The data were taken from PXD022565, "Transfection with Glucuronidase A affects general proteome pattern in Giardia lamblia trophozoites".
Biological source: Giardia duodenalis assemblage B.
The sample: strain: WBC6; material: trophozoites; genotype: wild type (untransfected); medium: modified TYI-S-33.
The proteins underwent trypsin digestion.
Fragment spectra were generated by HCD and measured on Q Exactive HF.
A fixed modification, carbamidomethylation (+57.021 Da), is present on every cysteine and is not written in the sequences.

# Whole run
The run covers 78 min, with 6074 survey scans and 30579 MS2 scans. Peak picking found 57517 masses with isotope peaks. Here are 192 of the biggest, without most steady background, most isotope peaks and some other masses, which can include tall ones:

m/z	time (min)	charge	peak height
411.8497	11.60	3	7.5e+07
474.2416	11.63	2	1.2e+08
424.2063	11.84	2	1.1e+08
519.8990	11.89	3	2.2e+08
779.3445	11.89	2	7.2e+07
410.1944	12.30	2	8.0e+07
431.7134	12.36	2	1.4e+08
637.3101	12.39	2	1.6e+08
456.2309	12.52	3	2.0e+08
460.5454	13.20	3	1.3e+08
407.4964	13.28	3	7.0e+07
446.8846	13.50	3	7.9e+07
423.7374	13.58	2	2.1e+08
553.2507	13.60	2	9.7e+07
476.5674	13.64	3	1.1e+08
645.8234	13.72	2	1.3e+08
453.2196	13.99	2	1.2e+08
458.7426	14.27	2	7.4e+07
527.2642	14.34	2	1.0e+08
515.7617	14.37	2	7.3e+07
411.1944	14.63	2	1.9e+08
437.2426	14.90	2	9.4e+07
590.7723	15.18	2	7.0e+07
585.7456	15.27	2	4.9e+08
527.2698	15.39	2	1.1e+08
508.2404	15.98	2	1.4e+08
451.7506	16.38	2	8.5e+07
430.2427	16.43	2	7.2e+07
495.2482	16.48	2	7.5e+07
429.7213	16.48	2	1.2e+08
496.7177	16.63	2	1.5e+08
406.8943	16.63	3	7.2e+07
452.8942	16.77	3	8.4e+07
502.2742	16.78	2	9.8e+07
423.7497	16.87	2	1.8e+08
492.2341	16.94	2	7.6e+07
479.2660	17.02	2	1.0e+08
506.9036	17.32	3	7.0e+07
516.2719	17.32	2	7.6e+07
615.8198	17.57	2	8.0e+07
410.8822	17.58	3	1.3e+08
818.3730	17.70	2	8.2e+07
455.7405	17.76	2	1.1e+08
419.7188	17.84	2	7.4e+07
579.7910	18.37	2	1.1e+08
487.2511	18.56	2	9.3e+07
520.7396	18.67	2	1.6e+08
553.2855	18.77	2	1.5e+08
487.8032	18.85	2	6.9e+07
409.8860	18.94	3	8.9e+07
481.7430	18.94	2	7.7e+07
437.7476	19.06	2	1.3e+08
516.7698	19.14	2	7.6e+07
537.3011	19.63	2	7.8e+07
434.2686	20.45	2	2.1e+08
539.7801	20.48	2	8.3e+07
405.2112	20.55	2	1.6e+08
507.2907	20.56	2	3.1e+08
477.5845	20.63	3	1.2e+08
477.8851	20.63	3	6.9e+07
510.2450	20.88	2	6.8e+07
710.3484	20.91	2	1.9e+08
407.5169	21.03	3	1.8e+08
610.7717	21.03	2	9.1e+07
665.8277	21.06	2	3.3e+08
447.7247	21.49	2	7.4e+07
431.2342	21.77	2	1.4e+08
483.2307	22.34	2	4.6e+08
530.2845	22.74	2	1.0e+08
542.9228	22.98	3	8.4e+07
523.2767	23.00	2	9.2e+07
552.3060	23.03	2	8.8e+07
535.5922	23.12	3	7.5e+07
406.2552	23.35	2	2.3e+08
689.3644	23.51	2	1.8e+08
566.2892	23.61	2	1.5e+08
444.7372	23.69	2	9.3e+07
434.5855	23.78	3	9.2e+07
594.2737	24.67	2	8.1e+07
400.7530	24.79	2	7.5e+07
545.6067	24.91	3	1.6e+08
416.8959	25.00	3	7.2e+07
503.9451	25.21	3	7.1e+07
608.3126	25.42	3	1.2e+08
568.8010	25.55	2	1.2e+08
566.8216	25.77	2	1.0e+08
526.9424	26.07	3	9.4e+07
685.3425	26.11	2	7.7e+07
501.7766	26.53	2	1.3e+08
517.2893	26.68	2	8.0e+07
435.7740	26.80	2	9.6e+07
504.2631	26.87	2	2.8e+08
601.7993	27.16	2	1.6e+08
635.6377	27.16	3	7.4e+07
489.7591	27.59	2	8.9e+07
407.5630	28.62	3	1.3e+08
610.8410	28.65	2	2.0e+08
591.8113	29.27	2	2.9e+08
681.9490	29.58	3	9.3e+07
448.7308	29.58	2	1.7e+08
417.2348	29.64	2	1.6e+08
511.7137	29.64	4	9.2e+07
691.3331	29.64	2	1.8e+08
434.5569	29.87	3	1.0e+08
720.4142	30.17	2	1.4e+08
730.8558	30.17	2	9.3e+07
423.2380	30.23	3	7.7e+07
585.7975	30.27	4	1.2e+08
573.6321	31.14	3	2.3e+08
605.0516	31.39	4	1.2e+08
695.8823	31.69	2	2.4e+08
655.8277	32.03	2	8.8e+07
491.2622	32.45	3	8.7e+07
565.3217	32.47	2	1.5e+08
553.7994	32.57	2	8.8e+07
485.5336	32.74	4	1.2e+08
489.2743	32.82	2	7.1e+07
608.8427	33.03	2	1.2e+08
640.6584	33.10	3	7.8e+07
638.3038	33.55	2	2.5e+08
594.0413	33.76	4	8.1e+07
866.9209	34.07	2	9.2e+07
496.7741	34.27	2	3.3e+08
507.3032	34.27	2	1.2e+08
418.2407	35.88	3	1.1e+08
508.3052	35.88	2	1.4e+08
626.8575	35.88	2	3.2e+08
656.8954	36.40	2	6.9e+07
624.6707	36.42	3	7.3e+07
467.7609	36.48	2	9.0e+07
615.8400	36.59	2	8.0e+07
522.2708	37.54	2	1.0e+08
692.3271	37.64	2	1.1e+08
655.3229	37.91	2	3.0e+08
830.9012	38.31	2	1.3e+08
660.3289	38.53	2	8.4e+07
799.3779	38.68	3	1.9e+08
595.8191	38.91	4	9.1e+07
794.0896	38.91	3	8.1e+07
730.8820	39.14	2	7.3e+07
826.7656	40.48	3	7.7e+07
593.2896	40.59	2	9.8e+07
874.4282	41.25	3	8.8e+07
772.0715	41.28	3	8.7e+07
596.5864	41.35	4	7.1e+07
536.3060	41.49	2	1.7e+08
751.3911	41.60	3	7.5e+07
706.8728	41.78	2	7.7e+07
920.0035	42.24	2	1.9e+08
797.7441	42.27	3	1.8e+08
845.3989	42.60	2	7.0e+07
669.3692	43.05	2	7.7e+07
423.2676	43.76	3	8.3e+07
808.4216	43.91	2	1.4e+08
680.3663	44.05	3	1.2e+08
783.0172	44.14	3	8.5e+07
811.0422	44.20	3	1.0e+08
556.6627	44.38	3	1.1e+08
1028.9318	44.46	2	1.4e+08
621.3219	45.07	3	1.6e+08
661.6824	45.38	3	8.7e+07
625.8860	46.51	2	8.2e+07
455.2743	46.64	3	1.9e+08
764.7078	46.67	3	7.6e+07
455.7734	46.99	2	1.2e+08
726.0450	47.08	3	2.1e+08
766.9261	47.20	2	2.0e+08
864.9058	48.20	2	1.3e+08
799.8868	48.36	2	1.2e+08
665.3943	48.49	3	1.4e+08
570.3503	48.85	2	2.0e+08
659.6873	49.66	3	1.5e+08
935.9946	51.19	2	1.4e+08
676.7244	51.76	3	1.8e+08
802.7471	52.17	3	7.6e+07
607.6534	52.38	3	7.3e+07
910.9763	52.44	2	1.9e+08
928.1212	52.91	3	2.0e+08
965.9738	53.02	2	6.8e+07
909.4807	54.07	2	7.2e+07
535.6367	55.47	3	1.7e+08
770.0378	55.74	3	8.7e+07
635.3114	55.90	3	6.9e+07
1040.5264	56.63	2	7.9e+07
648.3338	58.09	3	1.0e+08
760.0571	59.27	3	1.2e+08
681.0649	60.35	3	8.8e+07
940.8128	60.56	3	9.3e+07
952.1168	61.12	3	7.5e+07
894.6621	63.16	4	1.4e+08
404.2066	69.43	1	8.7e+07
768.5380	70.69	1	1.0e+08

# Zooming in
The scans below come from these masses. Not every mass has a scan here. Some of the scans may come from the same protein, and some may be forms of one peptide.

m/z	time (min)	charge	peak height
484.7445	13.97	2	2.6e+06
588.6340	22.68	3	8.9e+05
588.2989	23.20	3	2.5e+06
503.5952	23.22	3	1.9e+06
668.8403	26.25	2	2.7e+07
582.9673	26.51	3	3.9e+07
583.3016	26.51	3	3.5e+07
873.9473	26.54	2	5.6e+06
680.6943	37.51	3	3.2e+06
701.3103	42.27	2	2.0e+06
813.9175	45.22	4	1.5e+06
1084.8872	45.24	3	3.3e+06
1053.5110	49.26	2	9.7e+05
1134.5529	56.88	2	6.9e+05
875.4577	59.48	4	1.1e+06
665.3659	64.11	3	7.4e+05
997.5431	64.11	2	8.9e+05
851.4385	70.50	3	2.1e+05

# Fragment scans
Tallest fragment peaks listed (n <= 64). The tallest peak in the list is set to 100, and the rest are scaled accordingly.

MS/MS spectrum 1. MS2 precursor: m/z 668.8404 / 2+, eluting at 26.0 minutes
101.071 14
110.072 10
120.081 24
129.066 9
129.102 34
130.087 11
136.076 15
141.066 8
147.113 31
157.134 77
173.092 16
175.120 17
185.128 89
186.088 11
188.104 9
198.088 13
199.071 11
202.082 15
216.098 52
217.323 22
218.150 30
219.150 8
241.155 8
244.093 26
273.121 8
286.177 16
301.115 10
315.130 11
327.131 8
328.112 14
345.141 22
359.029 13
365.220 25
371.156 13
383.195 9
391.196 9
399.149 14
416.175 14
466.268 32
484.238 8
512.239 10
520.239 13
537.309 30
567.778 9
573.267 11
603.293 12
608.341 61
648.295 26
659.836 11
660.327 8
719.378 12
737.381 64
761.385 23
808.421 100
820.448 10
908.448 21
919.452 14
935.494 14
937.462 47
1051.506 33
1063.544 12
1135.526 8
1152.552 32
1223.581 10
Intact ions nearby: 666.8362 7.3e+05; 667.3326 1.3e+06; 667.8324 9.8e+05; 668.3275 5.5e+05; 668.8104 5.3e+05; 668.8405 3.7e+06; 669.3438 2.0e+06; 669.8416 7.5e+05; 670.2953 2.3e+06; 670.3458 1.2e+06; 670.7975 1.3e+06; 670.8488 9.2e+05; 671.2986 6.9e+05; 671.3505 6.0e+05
Labelled peaks: 147.113 is y1+; 218.150 is y2+; 365.220 is y3+; 466.268 is y4+; 537.309 is y5+; 608.341 is y6+; 737.381 is y7+; 808.421 is y8+; 937.462 is y9+; 1051.506 is y10+; 1152.552 is y11+; 1223.581 is y12+; 185.128 is b2+; 286.177 is b3+; 129.102 is y1-H2O+; 130.087 is y1-NH3+; 719.378 is y7-H2O+; 919.452 is y9-H2O+; 1135.526 is y11-NH3+; 567.778 is y11-H2O++; 603.293 is y12-H2O++; 383.195 is b4-NH3+; 512.239 is b5-NH3+; 157.134 is a2+; 659.836 is precursor-H2O++; 660.327 is precursor-NH3++; 173.092 is int. AT; 188.104 is int. TN-CO; 198.088 is int. TN-H2O; 216.098 is int. TN; 244.093 is int. NE; 315.130 is int. NEA; 327.131 is int. TNE-H2O; 345.141 is int. TNE; 391.196 is int. AATF; 416.175 is int. ATNE; 120.081 is imm. F
Best match: LATNEAEAATFAK (99%)

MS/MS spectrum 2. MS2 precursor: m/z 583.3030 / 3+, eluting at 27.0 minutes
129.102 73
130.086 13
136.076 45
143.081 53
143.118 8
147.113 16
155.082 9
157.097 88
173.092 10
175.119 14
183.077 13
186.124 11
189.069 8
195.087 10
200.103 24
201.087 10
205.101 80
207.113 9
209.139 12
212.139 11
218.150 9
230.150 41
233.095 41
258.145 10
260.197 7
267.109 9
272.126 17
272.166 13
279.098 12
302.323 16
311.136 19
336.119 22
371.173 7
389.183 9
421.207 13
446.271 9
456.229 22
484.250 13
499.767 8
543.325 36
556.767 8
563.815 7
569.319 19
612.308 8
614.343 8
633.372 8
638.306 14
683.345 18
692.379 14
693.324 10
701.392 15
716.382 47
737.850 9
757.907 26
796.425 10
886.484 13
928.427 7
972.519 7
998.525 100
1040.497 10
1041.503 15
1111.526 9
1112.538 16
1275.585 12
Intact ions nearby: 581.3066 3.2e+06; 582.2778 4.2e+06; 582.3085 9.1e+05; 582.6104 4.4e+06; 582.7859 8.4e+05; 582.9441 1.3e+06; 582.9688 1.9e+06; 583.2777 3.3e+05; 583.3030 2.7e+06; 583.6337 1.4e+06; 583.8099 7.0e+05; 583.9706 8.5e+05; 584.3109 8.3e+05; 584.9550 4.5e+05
Labelled peaks: 175.119 is y1+; 446.271 is y4+; 543.325 is y5+; 272.166 is y5++; 701.392 is y7+; 998.525 is y10+; 499.767 is y10++; 563.815 is y11++; 614.343 is y12++; 692.379 is y14++; 757.907 is y15++; 233.095 is b2+; 186.124 is y3-H2O++; 205.101 is a2+; 258.145 is int. GVT; 389.183 is int. MGVT
Best match: TMMGVTKPAESAPGTIR isolated at M+1 (99%)
Source protein: nucleoside-diphosphate kinase (QR46_3712, A0A132NRF6)

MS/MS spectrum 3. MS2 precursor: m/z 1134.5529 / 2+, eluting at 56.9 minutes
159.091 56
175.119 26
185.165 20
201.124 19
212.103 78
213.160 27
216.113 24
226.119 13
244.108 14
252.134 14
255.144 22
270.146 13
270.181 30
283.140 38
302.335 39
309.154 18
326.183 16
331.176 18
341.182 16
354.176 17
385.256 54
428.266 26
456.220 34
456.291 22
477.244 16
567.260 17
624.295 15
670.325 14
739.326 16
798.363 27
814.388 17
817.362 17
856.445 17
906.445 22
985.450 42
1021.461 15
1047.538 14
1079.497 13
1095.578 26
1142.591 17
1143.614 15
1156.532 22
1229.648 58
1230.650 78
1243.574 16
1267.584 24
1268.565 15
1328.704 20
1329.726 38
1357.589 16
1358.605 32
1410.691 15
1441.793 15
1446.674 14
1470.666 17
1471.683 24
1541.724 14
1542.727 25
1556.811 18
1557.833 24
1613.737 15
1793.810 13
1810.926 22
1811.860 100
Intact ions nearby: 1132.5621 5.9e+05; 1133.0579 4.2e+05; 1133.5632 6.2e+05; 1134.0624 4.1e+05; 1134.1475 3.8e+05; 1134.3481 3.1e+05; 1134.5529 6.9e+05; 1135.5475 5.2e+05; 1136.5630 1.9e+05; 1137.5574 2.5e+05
Labelled peaks: 175.119 is y1+; 670.325 is y5+; 856.445 is y7+; 1243.574 is y10+; 1358.605 is y11+; 1471.683 is y12+; 1542.727 is y13+; 1613.737 is y14+; 1811.860 is y16+; 906.445 is y16++; 213.160 is b2+; 270.181 is b3+; 798.363 is y14-H2O++; 1793.810 is y16-H2O+; 185.165 is a2+; 270.146 is int. PTA; 341.182 is int. PTAA; 159.091 is imm. W
Best match: VLGWPTAALDEEQ(deam)SVYNAFR isolated at M+1 (65%)

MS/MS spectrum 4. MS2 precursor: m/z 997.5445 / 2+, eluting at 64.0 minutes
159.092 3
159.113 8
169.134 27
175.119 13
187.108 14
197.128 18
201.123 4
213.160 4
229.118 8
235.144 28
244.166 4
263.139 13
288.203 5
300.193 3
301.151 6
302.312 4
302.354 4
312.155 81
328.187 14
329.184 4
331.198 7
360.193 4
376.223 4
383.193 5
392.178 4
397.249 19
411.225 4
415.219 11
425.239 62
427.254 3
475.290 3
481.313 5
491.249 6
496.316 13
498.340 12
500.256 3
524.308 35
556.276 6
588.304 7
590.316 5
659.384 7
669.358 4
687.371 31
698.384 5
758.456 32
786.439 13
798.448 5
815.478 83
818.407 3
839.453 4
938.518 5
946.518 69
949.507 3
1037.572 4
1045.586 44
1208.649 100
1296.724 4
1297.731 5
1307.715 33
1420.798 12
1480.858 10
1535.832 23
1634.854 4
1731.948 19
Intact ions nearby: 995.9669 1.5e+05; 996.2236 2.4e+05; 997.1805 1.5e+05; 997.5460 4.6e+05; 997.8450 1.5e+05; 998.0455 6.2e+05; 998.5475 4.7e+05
Labelled peaks: 175.119 is y1+; 288.203 is y2+; 498.340 is y4+; 758.456 is y6+; 815.478 is y7+; 946.518 is y8+; 1045.586 is y9+; 1208.649 is y10+; 1307.715 is y11+; 1420.798 is y12+; 1535.832 is y13+; 1731.948 is y15+; 263.139 is b2+; 360.193 is b3+; 687.371 is b6+; 786.439 is b7+; 949.507 is b8+; 481.313 is y4-NH3+; 798.448 is y7-NH3+; 556.276 is b5-H2O+; 669.358 is b6-H2O+; 235.144 is a2+; 169.134 is int. VP-CO; 197.128 is int. VP; 201.123 is int. DL-CO; 213.160 is int. LV; 229.118 is int. DL; 312.155 is int. PVD; 328.187 is int. VDL; 376.223 is int. LVY; 411.225 is int. VPVD; 425.239 is int. PVDL; 427.254 is int. VDLV; 475.290 is int. LVYV; 491.249 is int. DLVY; 524.308 is int. PVDLV
Best match: YVPVDLVYVMGPYPLLR (99%)

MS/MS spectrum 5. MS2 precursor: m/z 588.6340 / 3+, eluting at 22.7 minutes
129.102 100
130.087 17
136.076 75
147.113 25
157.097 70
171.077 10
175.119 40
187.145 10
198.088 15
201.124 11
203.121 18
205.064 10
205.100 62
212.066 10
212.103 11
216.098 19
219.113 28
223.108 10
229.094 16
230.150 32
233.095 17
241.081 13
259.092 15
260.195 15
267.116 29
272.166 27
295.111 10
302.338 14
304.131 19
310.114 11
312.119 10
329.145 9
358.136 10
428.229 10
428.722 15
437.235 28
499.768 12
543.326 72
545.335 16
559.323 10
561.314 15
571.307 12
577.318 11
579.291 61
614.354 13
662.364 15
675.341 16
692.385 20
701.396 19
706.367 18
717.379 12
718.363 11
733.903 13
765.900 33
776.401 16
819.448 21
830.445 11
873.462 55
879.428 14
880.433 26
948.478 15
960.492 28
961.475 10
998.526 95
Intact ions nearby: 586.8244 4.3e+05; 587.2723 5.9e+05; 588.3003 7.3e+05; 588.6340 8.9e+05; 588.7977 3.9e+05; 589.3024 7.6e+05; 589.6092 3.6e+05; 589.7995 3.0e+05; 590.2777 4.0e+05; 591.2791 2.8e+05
Labelled peaks: 175.119 is y1+; 543.326 is y5+; 272.166 is y5++; 701.396 is y7+; 830.445 is y8+; 998.526 is y10+; 499.768 is y10++; 692.385 is y14++; 765.900 is y15++; 233.095 is b2+; 733.903 is y15-CH4SO++; 205.100 is a2+; 304.131 is int. M(ox)GV
Best match: TMM(ox)GVTKPAESAPGTIR isolated at M+1 (99%)
Source protein: nucleoside-diphosphate kinase (QR46_3712, A0A132NRF6)

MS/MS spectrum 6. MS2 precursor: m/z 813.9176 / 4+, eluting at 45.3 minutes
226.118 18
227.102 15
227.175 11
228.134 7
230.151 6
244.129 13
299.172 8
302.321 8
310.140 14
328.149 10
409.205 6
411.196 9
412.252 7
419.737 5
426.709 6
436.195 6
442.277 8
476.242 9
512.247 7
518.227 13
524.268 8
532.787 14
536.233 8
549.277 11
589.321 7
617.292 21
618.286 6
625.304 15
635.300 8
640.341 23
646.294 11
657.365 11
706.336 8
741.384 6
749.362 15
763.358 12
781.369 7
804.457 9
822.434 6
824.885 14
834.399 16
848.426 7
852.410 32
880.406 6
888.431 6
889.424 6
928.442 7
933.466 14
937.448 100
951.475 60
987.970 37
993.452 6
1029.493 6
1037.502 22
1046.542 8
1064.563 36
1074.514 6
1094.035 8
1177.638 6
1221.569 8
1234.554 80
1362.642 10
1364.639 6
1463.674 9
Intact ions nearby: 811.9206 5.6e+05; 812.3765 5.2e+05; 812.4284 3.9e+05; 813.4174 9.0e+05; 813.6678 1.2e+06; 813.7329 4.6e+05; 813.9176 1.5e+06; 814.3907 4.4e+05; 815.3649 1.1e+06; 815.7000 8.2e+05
Labelled peaks: 436.195 is y3+; 549.277 is y4+; 749.362 is y6+; 848.426 is y7+; 1234.554 is y10+; 1362.642 is y11+; 1463.674 is y12+; 824.885 is y14++; 937.448 is y16++; 625.304 is y16+++; 987.970 is y17++; 1037.502 is y18++; 1094.035 is y19++; 227.102 is b2+; 781.369 is b8+; 852.410 is b9+; 951.475 is b10+; 1064.563 is b11+; 1177.638 is b12+; 880.406 is y15-NH3++; 928.442 is y16-H2O++; 536.233 is b5-H2O+; 635.300 is b6-H2O+; 706.336 is b7-H2O+; 763.358 is b8-H2O+; 834.399 is b9-H2O+; 933.466 is b10-H2O+; 1046.542 is b11-H2O+; 226.118 is int. PQ; 227.175 is int. IL; 228.134 is int. VAG; 230.151 is int. TK; 299.172 is int. VAGA; 310.140 is int. PET-H2O; 328.149 is int. PET; 411.196 is int. PQGQ; 512.247 is int. PQGQT; 524.268 is int. PPETV; 640.341 is int. PQGQTK
Best match: EPPETVAGAVILVTPQGQTKPCEVAELCTR isolated at M+2 (95%) or PEPETVAGAVILVTPQGQTKPCEVAELCTR isolated at M+2 (5%)

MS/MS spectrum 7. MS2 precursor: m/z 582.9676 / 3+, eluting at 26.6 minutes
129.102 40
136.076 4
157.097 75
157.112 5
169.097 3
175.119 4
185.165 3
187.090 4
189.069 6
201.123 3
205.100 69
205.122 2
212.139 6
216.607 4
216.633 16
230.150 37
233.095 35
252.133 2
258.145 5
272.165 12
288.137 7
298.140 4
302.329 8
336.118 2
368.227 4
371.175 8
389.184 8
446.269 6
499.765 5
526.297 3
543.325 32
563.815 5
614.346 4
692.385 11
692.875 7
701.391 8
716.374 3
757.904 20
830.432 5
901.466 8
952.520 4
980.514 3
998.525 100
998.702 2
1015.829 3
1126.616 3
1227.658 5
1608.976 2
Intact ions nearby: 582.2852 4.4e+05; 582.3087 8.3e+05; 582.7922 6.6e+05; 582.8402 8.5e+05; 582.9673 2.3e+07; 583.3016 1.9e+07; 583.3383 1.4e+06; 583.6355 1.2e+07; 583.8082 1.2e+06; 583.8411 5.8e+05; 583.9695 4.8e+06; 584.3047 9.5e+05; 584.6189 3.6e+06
Labelled peaks: 175.119 is y1+; 446.269 is y4+; 543.325 is y5+; 272.165 is y5++; 701.391 is y7+; 830.432 is y8+; 901.466 is y9+; 998.525 is y10+; 499.765 is y10++; 1126.616 is y11+; 563.815 is y11++; 1227.658 is y12+; 614.346 is y12++; 692.385 is y14++; 757.904 is y15++; 233.095 is b2+; 526.297 is y5-NH3+; 980.514 is y10-H2O+; 205.100 is a2+; 129.102 is int. GV-CO; 157.097 is int. GV; 169.097 is int. PA; 189.069 is int. MG; 201.123 is int. VT; 212.139 is int. TK-H2O; 230.150 is int. TK; 258.145 is int. GVT; 288.137 is int. MGV; 298.140 is int. PAE; 389.184 is int. MGVT
Best match: TMMGVTKPAESAPGTIR (99%)
Source protein: nucleoside-diphosphate kinase (QR46_3712, A0A132NRF6)

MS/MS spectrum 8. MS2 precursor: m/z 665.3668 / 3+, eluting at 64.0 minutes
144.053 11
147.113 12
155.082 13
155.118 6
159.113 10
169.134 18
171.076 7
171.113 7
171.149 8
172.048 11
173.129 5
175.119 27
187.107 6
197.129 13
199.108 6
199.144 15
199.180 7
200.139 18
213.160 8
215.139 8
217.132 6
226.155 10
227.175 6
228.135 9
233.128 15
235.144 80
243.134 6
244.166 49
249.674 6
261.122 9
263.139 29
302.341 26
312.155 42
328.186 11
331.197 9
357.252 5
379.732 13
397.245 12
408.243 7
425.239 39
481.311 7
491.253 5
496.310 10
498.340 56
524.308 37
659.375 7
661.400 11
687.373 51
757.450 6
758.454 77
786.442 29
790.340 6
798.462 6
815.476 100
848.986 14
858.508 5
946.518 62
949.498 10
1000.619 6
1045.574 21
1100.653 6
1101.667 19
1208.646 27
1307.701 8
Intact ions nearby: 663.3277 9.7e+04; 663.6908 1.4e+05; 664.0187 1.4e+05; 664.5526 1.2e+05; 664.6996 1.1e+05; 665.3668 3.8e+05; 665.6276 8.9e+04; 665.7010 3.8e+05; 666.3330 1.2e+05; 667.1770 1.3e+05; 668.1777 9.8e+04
Same neutral mass as scan 4, at another charge and at about the same time. Shared peaks include scan 4's y1+, y4+, y6+, y7+, y8+, y9+, y10+ and y11+.
Labelled peaks: 175.119 is y1+; 498.340 is y4+; 249.674 is y4++; 661.400 is y5+; 758.454 is y6+; 379.732 is y6++; 815.476 is y7+; 408.243 is y7++; 946.518 is y8+; 1045.574 is y9+; 1208.646 is y10+; 1307.701 is y11+; 263.139 is b2+; 687.373 is b6+; 786.442 is b7+; 949.498 is b8+; 481.311 is y4-NH3+; 798.462 is y7-NH3+; 235.144 is a2+; 659.375 is a6+; 155.082 is int. GP; 169.134 is int. VP-CO; 197.129 is int. VP; 199.180 is int. LL-CO; 213.160 is int. LV; 227.175 is int. LL; 233.128 is int. PY-CO; 261.122 is int. PY; 312.155 is int. PVD; 328.186 is int. VDL; 425.239 is int. PVDL; 491.253 is int. DLVY; 524.308 is int. PVDLV
Best match: YVPVDLVYVMGPYPLLR (99%)

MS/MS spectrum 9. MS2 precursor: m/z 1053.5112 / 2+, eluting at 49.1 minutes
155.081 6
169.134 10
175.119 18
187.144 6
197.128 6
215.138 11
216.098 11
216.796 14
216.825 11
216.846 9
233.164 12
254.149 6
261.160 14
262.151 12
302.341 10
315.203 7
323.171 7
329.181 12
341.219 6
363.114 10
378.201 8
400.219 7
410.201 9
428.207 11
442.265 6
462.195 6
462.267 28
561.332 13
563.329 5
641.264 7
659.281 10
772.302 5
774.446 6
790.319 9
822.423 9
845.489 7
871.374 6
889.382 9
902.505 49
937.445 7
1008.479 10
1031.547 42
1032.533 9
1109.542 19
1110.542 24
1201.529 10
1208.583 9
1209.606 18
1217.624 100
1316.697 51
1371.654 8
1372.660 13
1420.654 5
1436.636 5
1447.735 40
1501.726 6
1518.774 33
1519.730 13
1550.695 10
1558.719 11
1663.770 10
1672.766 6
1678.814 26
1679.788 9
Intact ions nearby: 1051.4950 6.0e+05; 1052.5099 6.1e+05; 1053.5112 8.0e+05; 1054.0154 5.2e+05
Labelled peaks: 175.119 is y1+; 262.151 is y2+; 462.267 is y4+; 561.332 is y5+; 774.446 is y7+; 845.489 is y8+; 902.505 is y9+; 1031.547 is y10+; 1217.624 is y11+; 1316.697 is y12+; 1447.735 is y13+; 1518.774 is y14+; 1678.814 is y15+; 659.281 is b7+; 790.319 is b8+; 889.382 is b9+; 410.201 is b5-H2O+; 641.264 is b7-H2O+; 772.302 is b8-H2O+; 871.374 is b9-H2O+; 155.081 is int. GP; 169.134 is int. PV-CO; 197.128 is int. PV; 254.149 is int. GPV; 363.114 is int. CAM; 400.219 is int. NVVS
Best match: SSGPVCAMVWEGANVVSISR (99%)
Source protein: nucleoside-diphosphate kinase (QR46_3712, A0A132NRF6)

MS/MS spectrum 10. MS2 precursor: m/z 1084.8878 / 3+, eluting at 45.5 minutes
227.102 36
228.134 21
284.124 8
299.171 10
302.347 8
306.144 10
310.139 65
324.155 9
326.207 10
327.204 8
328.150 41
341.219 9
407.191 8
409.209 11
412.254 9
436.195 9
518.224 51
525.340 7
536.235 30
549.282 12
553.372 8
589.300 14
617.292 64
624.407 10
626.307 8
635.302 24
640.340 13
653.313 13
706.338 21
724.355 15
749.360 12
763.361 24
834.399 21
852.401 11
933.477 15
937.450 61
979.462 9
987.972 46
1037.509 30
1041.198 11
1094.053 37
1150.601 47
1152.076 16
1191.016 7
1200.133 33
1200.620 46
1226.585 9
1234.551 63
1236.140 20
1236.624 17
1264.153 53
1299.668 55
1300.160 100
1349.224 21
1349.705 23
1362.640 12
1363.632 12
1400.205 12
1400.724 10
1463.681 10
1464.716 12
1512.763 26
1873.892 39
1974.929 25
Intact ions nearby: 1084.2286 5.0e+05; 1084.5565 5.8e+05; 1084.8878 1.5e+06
Labelled peaks: 436.195 is y3+; 549.282 is y4+; 749.360 is y6+; 1234.551 is y10+; 1362.640 is y11+; 1463.681 is y12+; 1873.892 is y16+; 937.450 is y16++; 1974.929 is y17+; 987.972 is y17++; 1037.509 is y18++; 1094.053 is y19++; 1150.601 is y20++; 1200.133 is y21++; 1264.153 is y23++; 1299.668 is y24++; 1349.224 is y25++; 1512.763 is y28++; 1041.198 is y29+++; 227.102 is b2+; 324.155 is b3+; 653.313 is b6+; 724.355 is b7+; 852.401 is b9+; 979.462 is y17-NH3++; 306.144 is b3-H2O+; 536.235 is b5-H2O+; 635.302 is b6-H2O+; 706.338 is b7-H2O+; 763.361 is b8-H2O+; 834.399 is b9-H2O+; 933.477 is b10-H2O+; 228.134 is int. VAG; 299.171 is int. VAGA; 310.139 is int. PET-H2O; 327.204 is int. TKP; 328.150 is int. PET; 341.219 is int. GAVI; 640.340 is int. PQGQTK; 1300.160 is y24++ iso1
Best match: EPPETVAGAVILVTPQGQTKPCEVAELCTR isolated at M+2 (99%)

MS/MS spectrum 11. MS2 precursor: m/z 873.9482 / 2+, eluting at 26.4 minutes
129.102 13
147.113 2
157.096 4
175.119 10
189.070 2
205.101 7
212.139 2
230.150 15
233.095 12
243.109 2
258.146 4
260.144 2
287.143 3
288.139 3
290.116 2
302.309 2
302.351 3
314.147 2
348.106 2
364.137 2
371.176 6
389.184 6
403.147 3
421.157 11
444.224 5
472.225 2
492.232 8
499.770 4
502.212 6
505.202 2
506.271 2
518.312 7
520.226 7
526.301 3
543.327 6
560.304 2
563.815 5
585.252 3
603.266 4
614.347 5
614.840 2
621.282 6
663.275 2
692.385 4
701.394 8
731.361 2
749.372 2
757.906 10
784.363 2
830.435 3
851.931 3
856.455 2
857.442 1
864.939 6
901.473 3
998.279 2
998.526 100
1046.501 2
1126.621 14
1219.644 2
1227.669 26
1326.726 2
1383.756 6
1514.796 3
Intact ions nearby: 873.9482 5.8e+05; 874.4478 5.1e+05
The same neutral mass as scan 7, in a different charge state and at about the same time. Recurring here: that scan's y9+, y10+, y10++, y11+, y11++, y12+, y14++ and y15++.
Labelled peaks: 175.119 is y1+; 543.327 is y5+; 701.394 is y7+; 830.435 is y8+; 901.473 is y9+; 998.526 is y10+; 499.770 is y10++; 1126.621 is y11+; 563.815 is y11++; 1227.669 is y12+; 1326.726 is y13+; 1383.756 is y14+; 692.385 is y14++; 1514.796 is y15+; 757.906 is y15++; 233.095 is b2+; 364.137 is b3+; 421.157 is b4+; 520.226 is b5+; 749.372 is b7+; 1046.501 is b10+; 526.301 is y5-NH3+; 403.147 is b4-H2O+; 502.212 is b5-H2O+; 603.266 is b6-H2O+; 731.361 is b7-H2O+; 205.101 is a2+; 492.232 is a5+; 864.939 is precursor-H2O++; 129.102 is int. GV-CO; 157.096 is int. GV; 189.070 is int. MG; 212.139 is int. TK-H2O; 230.150 is int. TK; 258.146 is int. GVT; 288.139 is int. MGV; 389.184 is int. MGVT
Best match: TMMGVTKPAESAPGTIR (99%)
Source protein: nucleoside-diphosphate kinase (QR46_3712, A0A132NRF6)

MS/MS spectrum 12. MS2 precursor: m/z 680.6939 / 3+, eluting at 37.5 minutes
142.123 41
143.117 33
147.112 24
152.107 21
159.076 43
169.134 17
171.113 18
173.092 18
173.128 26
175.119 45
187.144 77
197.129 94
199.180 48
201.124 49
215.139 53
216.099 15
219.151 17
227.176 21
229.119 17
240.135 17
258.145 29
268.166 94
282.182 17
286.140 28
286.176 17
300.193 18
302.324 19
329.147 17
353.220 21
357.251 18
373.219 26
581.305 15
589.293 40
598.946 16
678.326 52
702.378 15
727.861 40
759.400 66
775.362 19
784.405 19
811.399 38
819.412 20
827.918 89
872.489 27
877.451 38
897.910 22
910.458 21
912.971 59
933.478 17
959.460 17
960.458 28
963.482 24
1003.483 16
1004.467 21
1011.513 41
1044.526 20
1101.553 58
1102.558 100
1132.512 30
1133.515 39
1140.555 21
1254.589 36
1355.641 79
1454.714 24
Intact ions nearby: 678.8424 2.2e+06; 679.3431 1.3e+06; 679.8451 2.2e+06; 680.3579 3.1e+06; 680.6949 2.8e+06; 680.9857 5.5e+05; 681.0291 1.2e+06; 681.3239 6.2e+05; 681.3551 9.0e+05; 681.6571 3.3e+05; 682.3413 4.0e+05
Labelled peaks: 147.112 is y1+; 581.305 is y4+; 811.399 is y6+; 910.458 is y7+; 1011.513 is y8+; 1140.555 is y9+; 1254.589 is y10+; 1355.641 is y11+; 678.326 is y11++; 1454.714 is y12+; 727.861 is y12++; 784.405 is y13++; 827.918 is y14++; 877.451 is y15++; 912.971 is y16++; 215.139 is b2+; 286.176 is b3+; 819.412 is y14-NH3++; 197.129 is b2-H2O+; 268.166 is b3-H2O+; 187.144 is a2+; 143.117 is int. AV-CO; 171.113 is int. AV; 173.092 is int. TA; 173.128 is int. SL-CO; 201.124 is int. SL; 216.099 is int. TN; 240.135 is int. AVS-H2O; 258.145 is int. AVS; 282.182 is int. VSL-H2O; 300.193 is int. VSL
Best match: LTAVSLVTNETVTERYDK isolated at M+1 (99%)

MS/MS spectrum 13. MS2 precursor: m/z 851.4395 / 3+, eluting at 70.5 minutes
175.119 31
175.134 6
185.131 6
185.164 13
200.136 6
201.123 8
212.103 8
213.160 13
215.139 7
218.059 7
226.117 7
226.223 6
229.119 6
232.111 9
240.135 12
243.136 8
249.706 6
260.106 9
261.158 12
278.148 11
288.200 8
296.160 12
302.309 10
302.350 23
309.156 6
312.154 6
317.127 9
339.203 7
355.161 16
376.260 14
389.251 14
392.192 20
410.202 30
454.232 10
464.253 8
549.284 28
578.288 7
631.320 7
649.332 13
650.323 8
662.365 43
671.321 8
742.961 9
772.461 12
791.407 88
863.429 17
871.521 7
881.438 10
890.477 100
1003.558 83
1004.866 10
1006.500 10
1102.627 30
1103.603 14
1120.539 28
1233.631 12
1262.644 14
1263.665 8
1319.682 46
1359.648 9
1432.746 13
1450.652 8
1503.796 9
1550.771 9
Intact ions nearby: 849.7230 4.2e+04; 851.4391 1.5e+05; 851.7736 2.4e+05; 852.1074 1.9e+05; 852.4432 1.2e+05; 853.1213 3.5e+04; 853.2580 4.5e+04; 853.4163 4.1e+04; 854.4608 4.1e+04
Labelled peaks: 175.119 is y1+; 288.200 is y2+; 389.251 is y3+; 549.284 is y4+; 662.365 is y5+; 791.407 is y6+; 890.477 is y7+; 1003.558 is y8+; 1102.627 is y9+; 1262.644 is y10+; 1319.682 is y11+; 1432.746 is y12+; 1503.796 is y13+; 212.103 is b3+; 309.156 is b4+; 410.202 is b5+; 578.288 is b7+; 649.332 is b8+; 863.429 is b10+; 1120.539 is b12+; 1233.631 is b13+; 392.192 is b5-H2O+; 631.320 is b8-H2O+; 185.164 is int. VL-CO; 201.123 is int. VE-CO; 213.160 is int. VL; 215.139 is int. TL; 218.059 is int. GC; 229.119 is int. VE; 232.111 is int. CV-CO; 240.135 is int. PAA; 243.136 is int. EL; 260.106 is int. CV; 278.148 is int. PPT-H2O; 296.160 is int. PPT; 317.127 is int. GCV; 355.161 is int. PAAD; 454.232 is int. PAADV; 464.253 is int. PPTPA
Best match: GGPPTPAADVWALGCVLVELCTLR (99%)

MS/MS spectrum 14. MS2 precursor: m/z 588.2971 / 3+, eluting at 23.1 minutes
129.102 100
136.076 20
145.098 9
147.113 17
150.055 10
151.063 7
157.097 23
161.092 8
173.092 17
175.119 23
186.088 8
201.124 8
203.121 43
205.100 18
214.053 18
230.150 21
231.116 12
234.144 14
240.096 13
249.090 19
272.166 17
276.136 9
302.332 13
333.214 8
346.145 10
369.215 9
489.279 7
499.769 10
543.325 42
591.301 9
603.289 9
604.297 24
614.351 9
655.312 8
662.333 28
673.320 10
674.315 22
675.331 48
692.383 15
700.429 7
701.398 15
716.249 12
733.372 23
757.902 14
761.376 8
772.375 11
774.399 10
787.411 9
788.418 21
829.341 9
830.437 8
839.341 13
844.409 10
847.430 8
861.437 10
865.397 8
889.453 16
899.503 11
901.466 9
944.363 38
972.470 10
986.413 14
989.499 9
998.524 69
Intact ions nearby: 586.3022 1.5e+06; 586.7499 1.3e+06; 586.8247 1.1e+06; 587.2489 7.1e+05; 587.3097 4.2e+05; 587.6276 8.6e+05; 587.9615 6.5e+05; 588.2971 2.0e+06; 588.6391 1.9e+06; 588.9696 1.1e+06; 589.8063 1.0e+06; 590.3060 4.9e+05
Compared with scan 11, the neutral mass is about 15.99 Da heavier. The peaks in common include that scan's y5+, y7+, y8+, y9+, y10+, y10++, y14++ and y15++. Shifted by that mass: that scan's b2+ to 249.090.
Labelled peaks: 175.119 is y1+; 543.325 is y5+; 272.166 is y5++; 701.398 is y7+; 830.437 is y8+; 901.466 is y9+; 998.524 is y10+; 499.769 is y10++; 692.383 is y14++; 757.902 is y15++; 249.090 is b2+; 844.409 is b8-H2O+; 369.215 is int. PGTI
Best match: TM(ox)MGVTKPAESAPGTIR (99%)
Source protein: nucleoside-diphosphate kinase (QR46_3712, A0A132NRF6)

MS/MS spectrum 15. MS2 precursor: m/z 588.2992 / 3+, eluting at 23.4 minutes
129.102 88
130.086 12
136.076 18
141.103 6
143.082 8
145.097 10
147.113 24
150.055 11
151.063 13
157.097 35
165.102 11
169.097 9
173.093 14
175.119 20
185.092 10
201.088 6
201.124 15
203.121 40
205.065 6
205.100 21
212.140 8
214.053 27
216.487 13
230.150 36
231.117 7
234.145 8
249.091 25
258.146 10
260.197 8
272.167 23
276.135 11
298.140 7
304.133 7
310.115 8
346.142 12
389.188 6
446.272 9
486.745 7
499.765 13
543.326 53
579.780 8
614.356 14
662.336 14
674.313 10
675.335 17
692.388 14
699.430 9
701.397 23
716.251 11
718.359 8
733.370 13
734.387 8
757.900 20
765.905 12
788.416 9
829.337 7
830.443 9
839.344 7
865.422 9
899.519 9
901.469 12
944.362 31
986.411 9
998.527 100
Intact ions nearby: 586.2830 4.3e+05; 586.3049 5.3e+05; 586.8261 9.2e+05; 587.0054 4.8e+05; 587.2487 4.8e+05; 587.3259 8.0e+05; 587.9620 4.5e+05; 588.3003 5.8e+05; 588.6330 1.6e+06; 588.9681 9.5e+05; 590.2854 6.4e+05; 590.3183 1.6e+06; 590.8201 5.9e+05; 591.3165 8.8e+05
Same precursor as scan 14 and at about the same time. Recurring here: that scan's y5++, y7+, y8+, y9+, y10+, y10++, y14++ and y15++.
Labelled peaks: 175.119 is y1+; 446.272 is y4+; 543.326 is y5+; 272.167 is y5++; 614.356 is y6+; 701.397 is y7+; 830.443 is y8+; 901.469 is y9+; 998.527 is y10+; 499.765 is y10++; 692.388 is y14++; 757.900 is y15++; 249.091 is b2+; 185.092 is b2-CH4SO+; 258.146 is int. GVT; 298.140 is int. PAE; 389.188 is int. MGVT
Best match: TM(ox)MGVTKPAESAPGTIR (95%)
Source protein: nucleoside-diphosphate kinase (QR46_3712, A0A132NRF6)

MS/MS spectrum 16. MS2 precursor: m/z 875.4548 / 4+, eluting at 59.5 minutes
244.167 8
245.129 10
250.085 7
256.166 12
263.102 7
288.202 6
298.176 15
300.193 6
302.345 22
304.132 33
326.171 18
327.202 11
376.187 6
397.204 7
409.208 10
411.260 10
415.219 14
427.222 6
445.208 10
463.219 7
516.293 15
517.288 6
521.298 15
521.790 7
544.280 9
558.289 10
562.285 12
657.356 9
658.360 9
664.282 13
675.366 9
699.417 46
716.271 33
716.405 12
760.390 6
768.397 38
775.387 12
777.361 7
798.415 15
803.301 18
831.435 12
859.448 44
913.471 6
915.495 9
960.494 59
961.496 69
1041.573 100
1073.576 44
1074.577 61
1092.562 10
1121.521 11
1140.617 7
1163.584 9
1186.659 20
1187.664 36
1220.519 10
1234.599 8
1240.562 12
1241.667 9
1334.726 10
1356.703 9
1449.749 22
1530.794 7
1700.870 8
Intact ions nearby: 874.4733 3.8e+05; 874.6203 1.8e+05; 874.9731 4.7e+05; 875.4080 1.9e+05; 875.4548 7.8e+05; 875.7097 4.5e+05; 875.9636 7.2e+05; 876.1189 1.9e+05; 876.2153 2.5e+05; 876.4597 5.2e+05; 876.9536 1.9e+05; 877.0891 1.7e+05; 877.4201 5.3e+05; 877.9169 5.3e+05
Labelled peaks: 244.167 is y2+; 831.435 is y7+; 1041.573 is y9+; 521.298 is y9++; 1241.667 is y11+; 1356.703 is y12+; 913.471 is y17++; 304.132 is b3+; 1092.562 is y20-NH3++
Best match: TMAVTSPIRVELLDFGSDPLDTVPISYSLHPK (60%)
Further peaks fit a co-eluting peptide: SLVDFLLTCPSQVIR, charge 2, m/z 874.47; its peaks: 288.202 is y2+; 300.193 is b3+; 415.219 is b4+; 562.285 is b5+; 675.366 is b6+; 699.417 is y6+; 859.448 is y7+; 960.494 is y8+; 1073.576 is y9+; 1186.659 is y10+

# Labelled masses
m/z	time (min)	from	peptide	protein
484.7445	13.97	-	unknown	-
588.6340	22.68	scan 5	TMM(ox)GVTKPAESAPGTIR isolated at M+1	nucleoside-diphosphate kinase (A0A132NRF6)
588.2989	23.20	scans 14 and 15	TM(ox)MGVTKPAESAPGTIR	nucleoside-diphosphate kinase (A0A132NRF6)
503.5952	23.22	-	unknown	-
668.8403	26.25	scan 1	LATNEAEAATFAK	-
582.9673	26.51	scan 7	TMMGVTKPAESAPGTIR	nucleoside-diphosphate kinase (A0A132NRF6)
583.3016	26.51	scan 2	TMMGVTKPAESAPGTIR isolated at M+1	nucleoside-diphosphate kinase (A0A132NRF6)
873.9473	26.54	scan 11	TMMGVTKPAESAPGTIR	nucleoside-diphosphate kinase (A0A132NRF6)
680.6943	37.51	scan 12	LTAVSLVTNETVTERYDK isolated at M+1	-
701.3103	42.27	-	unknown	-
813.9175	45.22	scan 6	EPPETVAGAVILVTPQGQTKPCEVAELCTR isolated at M+2	-
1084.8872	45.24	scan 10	EPPETVAGAVILVTPQGQTKPCEVAELCTR isolated at M+2	-
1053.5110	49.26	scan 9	SSGPVCAMVWEGANVVSISR	nucleoside-diphosphate kinase (A0A132NRF6)
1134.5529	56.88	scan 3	VLGWPTAALDEEQ(deam)SVYNAFR isolated at M+1 (uncertain)	-
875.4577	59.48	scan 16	TMAVTSPIRVELLDFGSDPLDTVPISYSLHPK (uncertain)	-
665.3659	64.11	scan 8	YVPVDLVYVMGPYPLLR	-
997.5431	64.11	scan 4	YVPVDLVYVMGPYPLLR	-
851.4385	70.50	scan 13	GGPPTPAADVWALGCVLVELCTLR	-

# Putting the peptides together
- Scans 2, 5, 7, 9, 11, 14 and 15: 2 peptides of nucleoside-diphosphate kinase (QR46_3712, A0A132NRF6). These scans cover residues 68-104 of its 151 residues.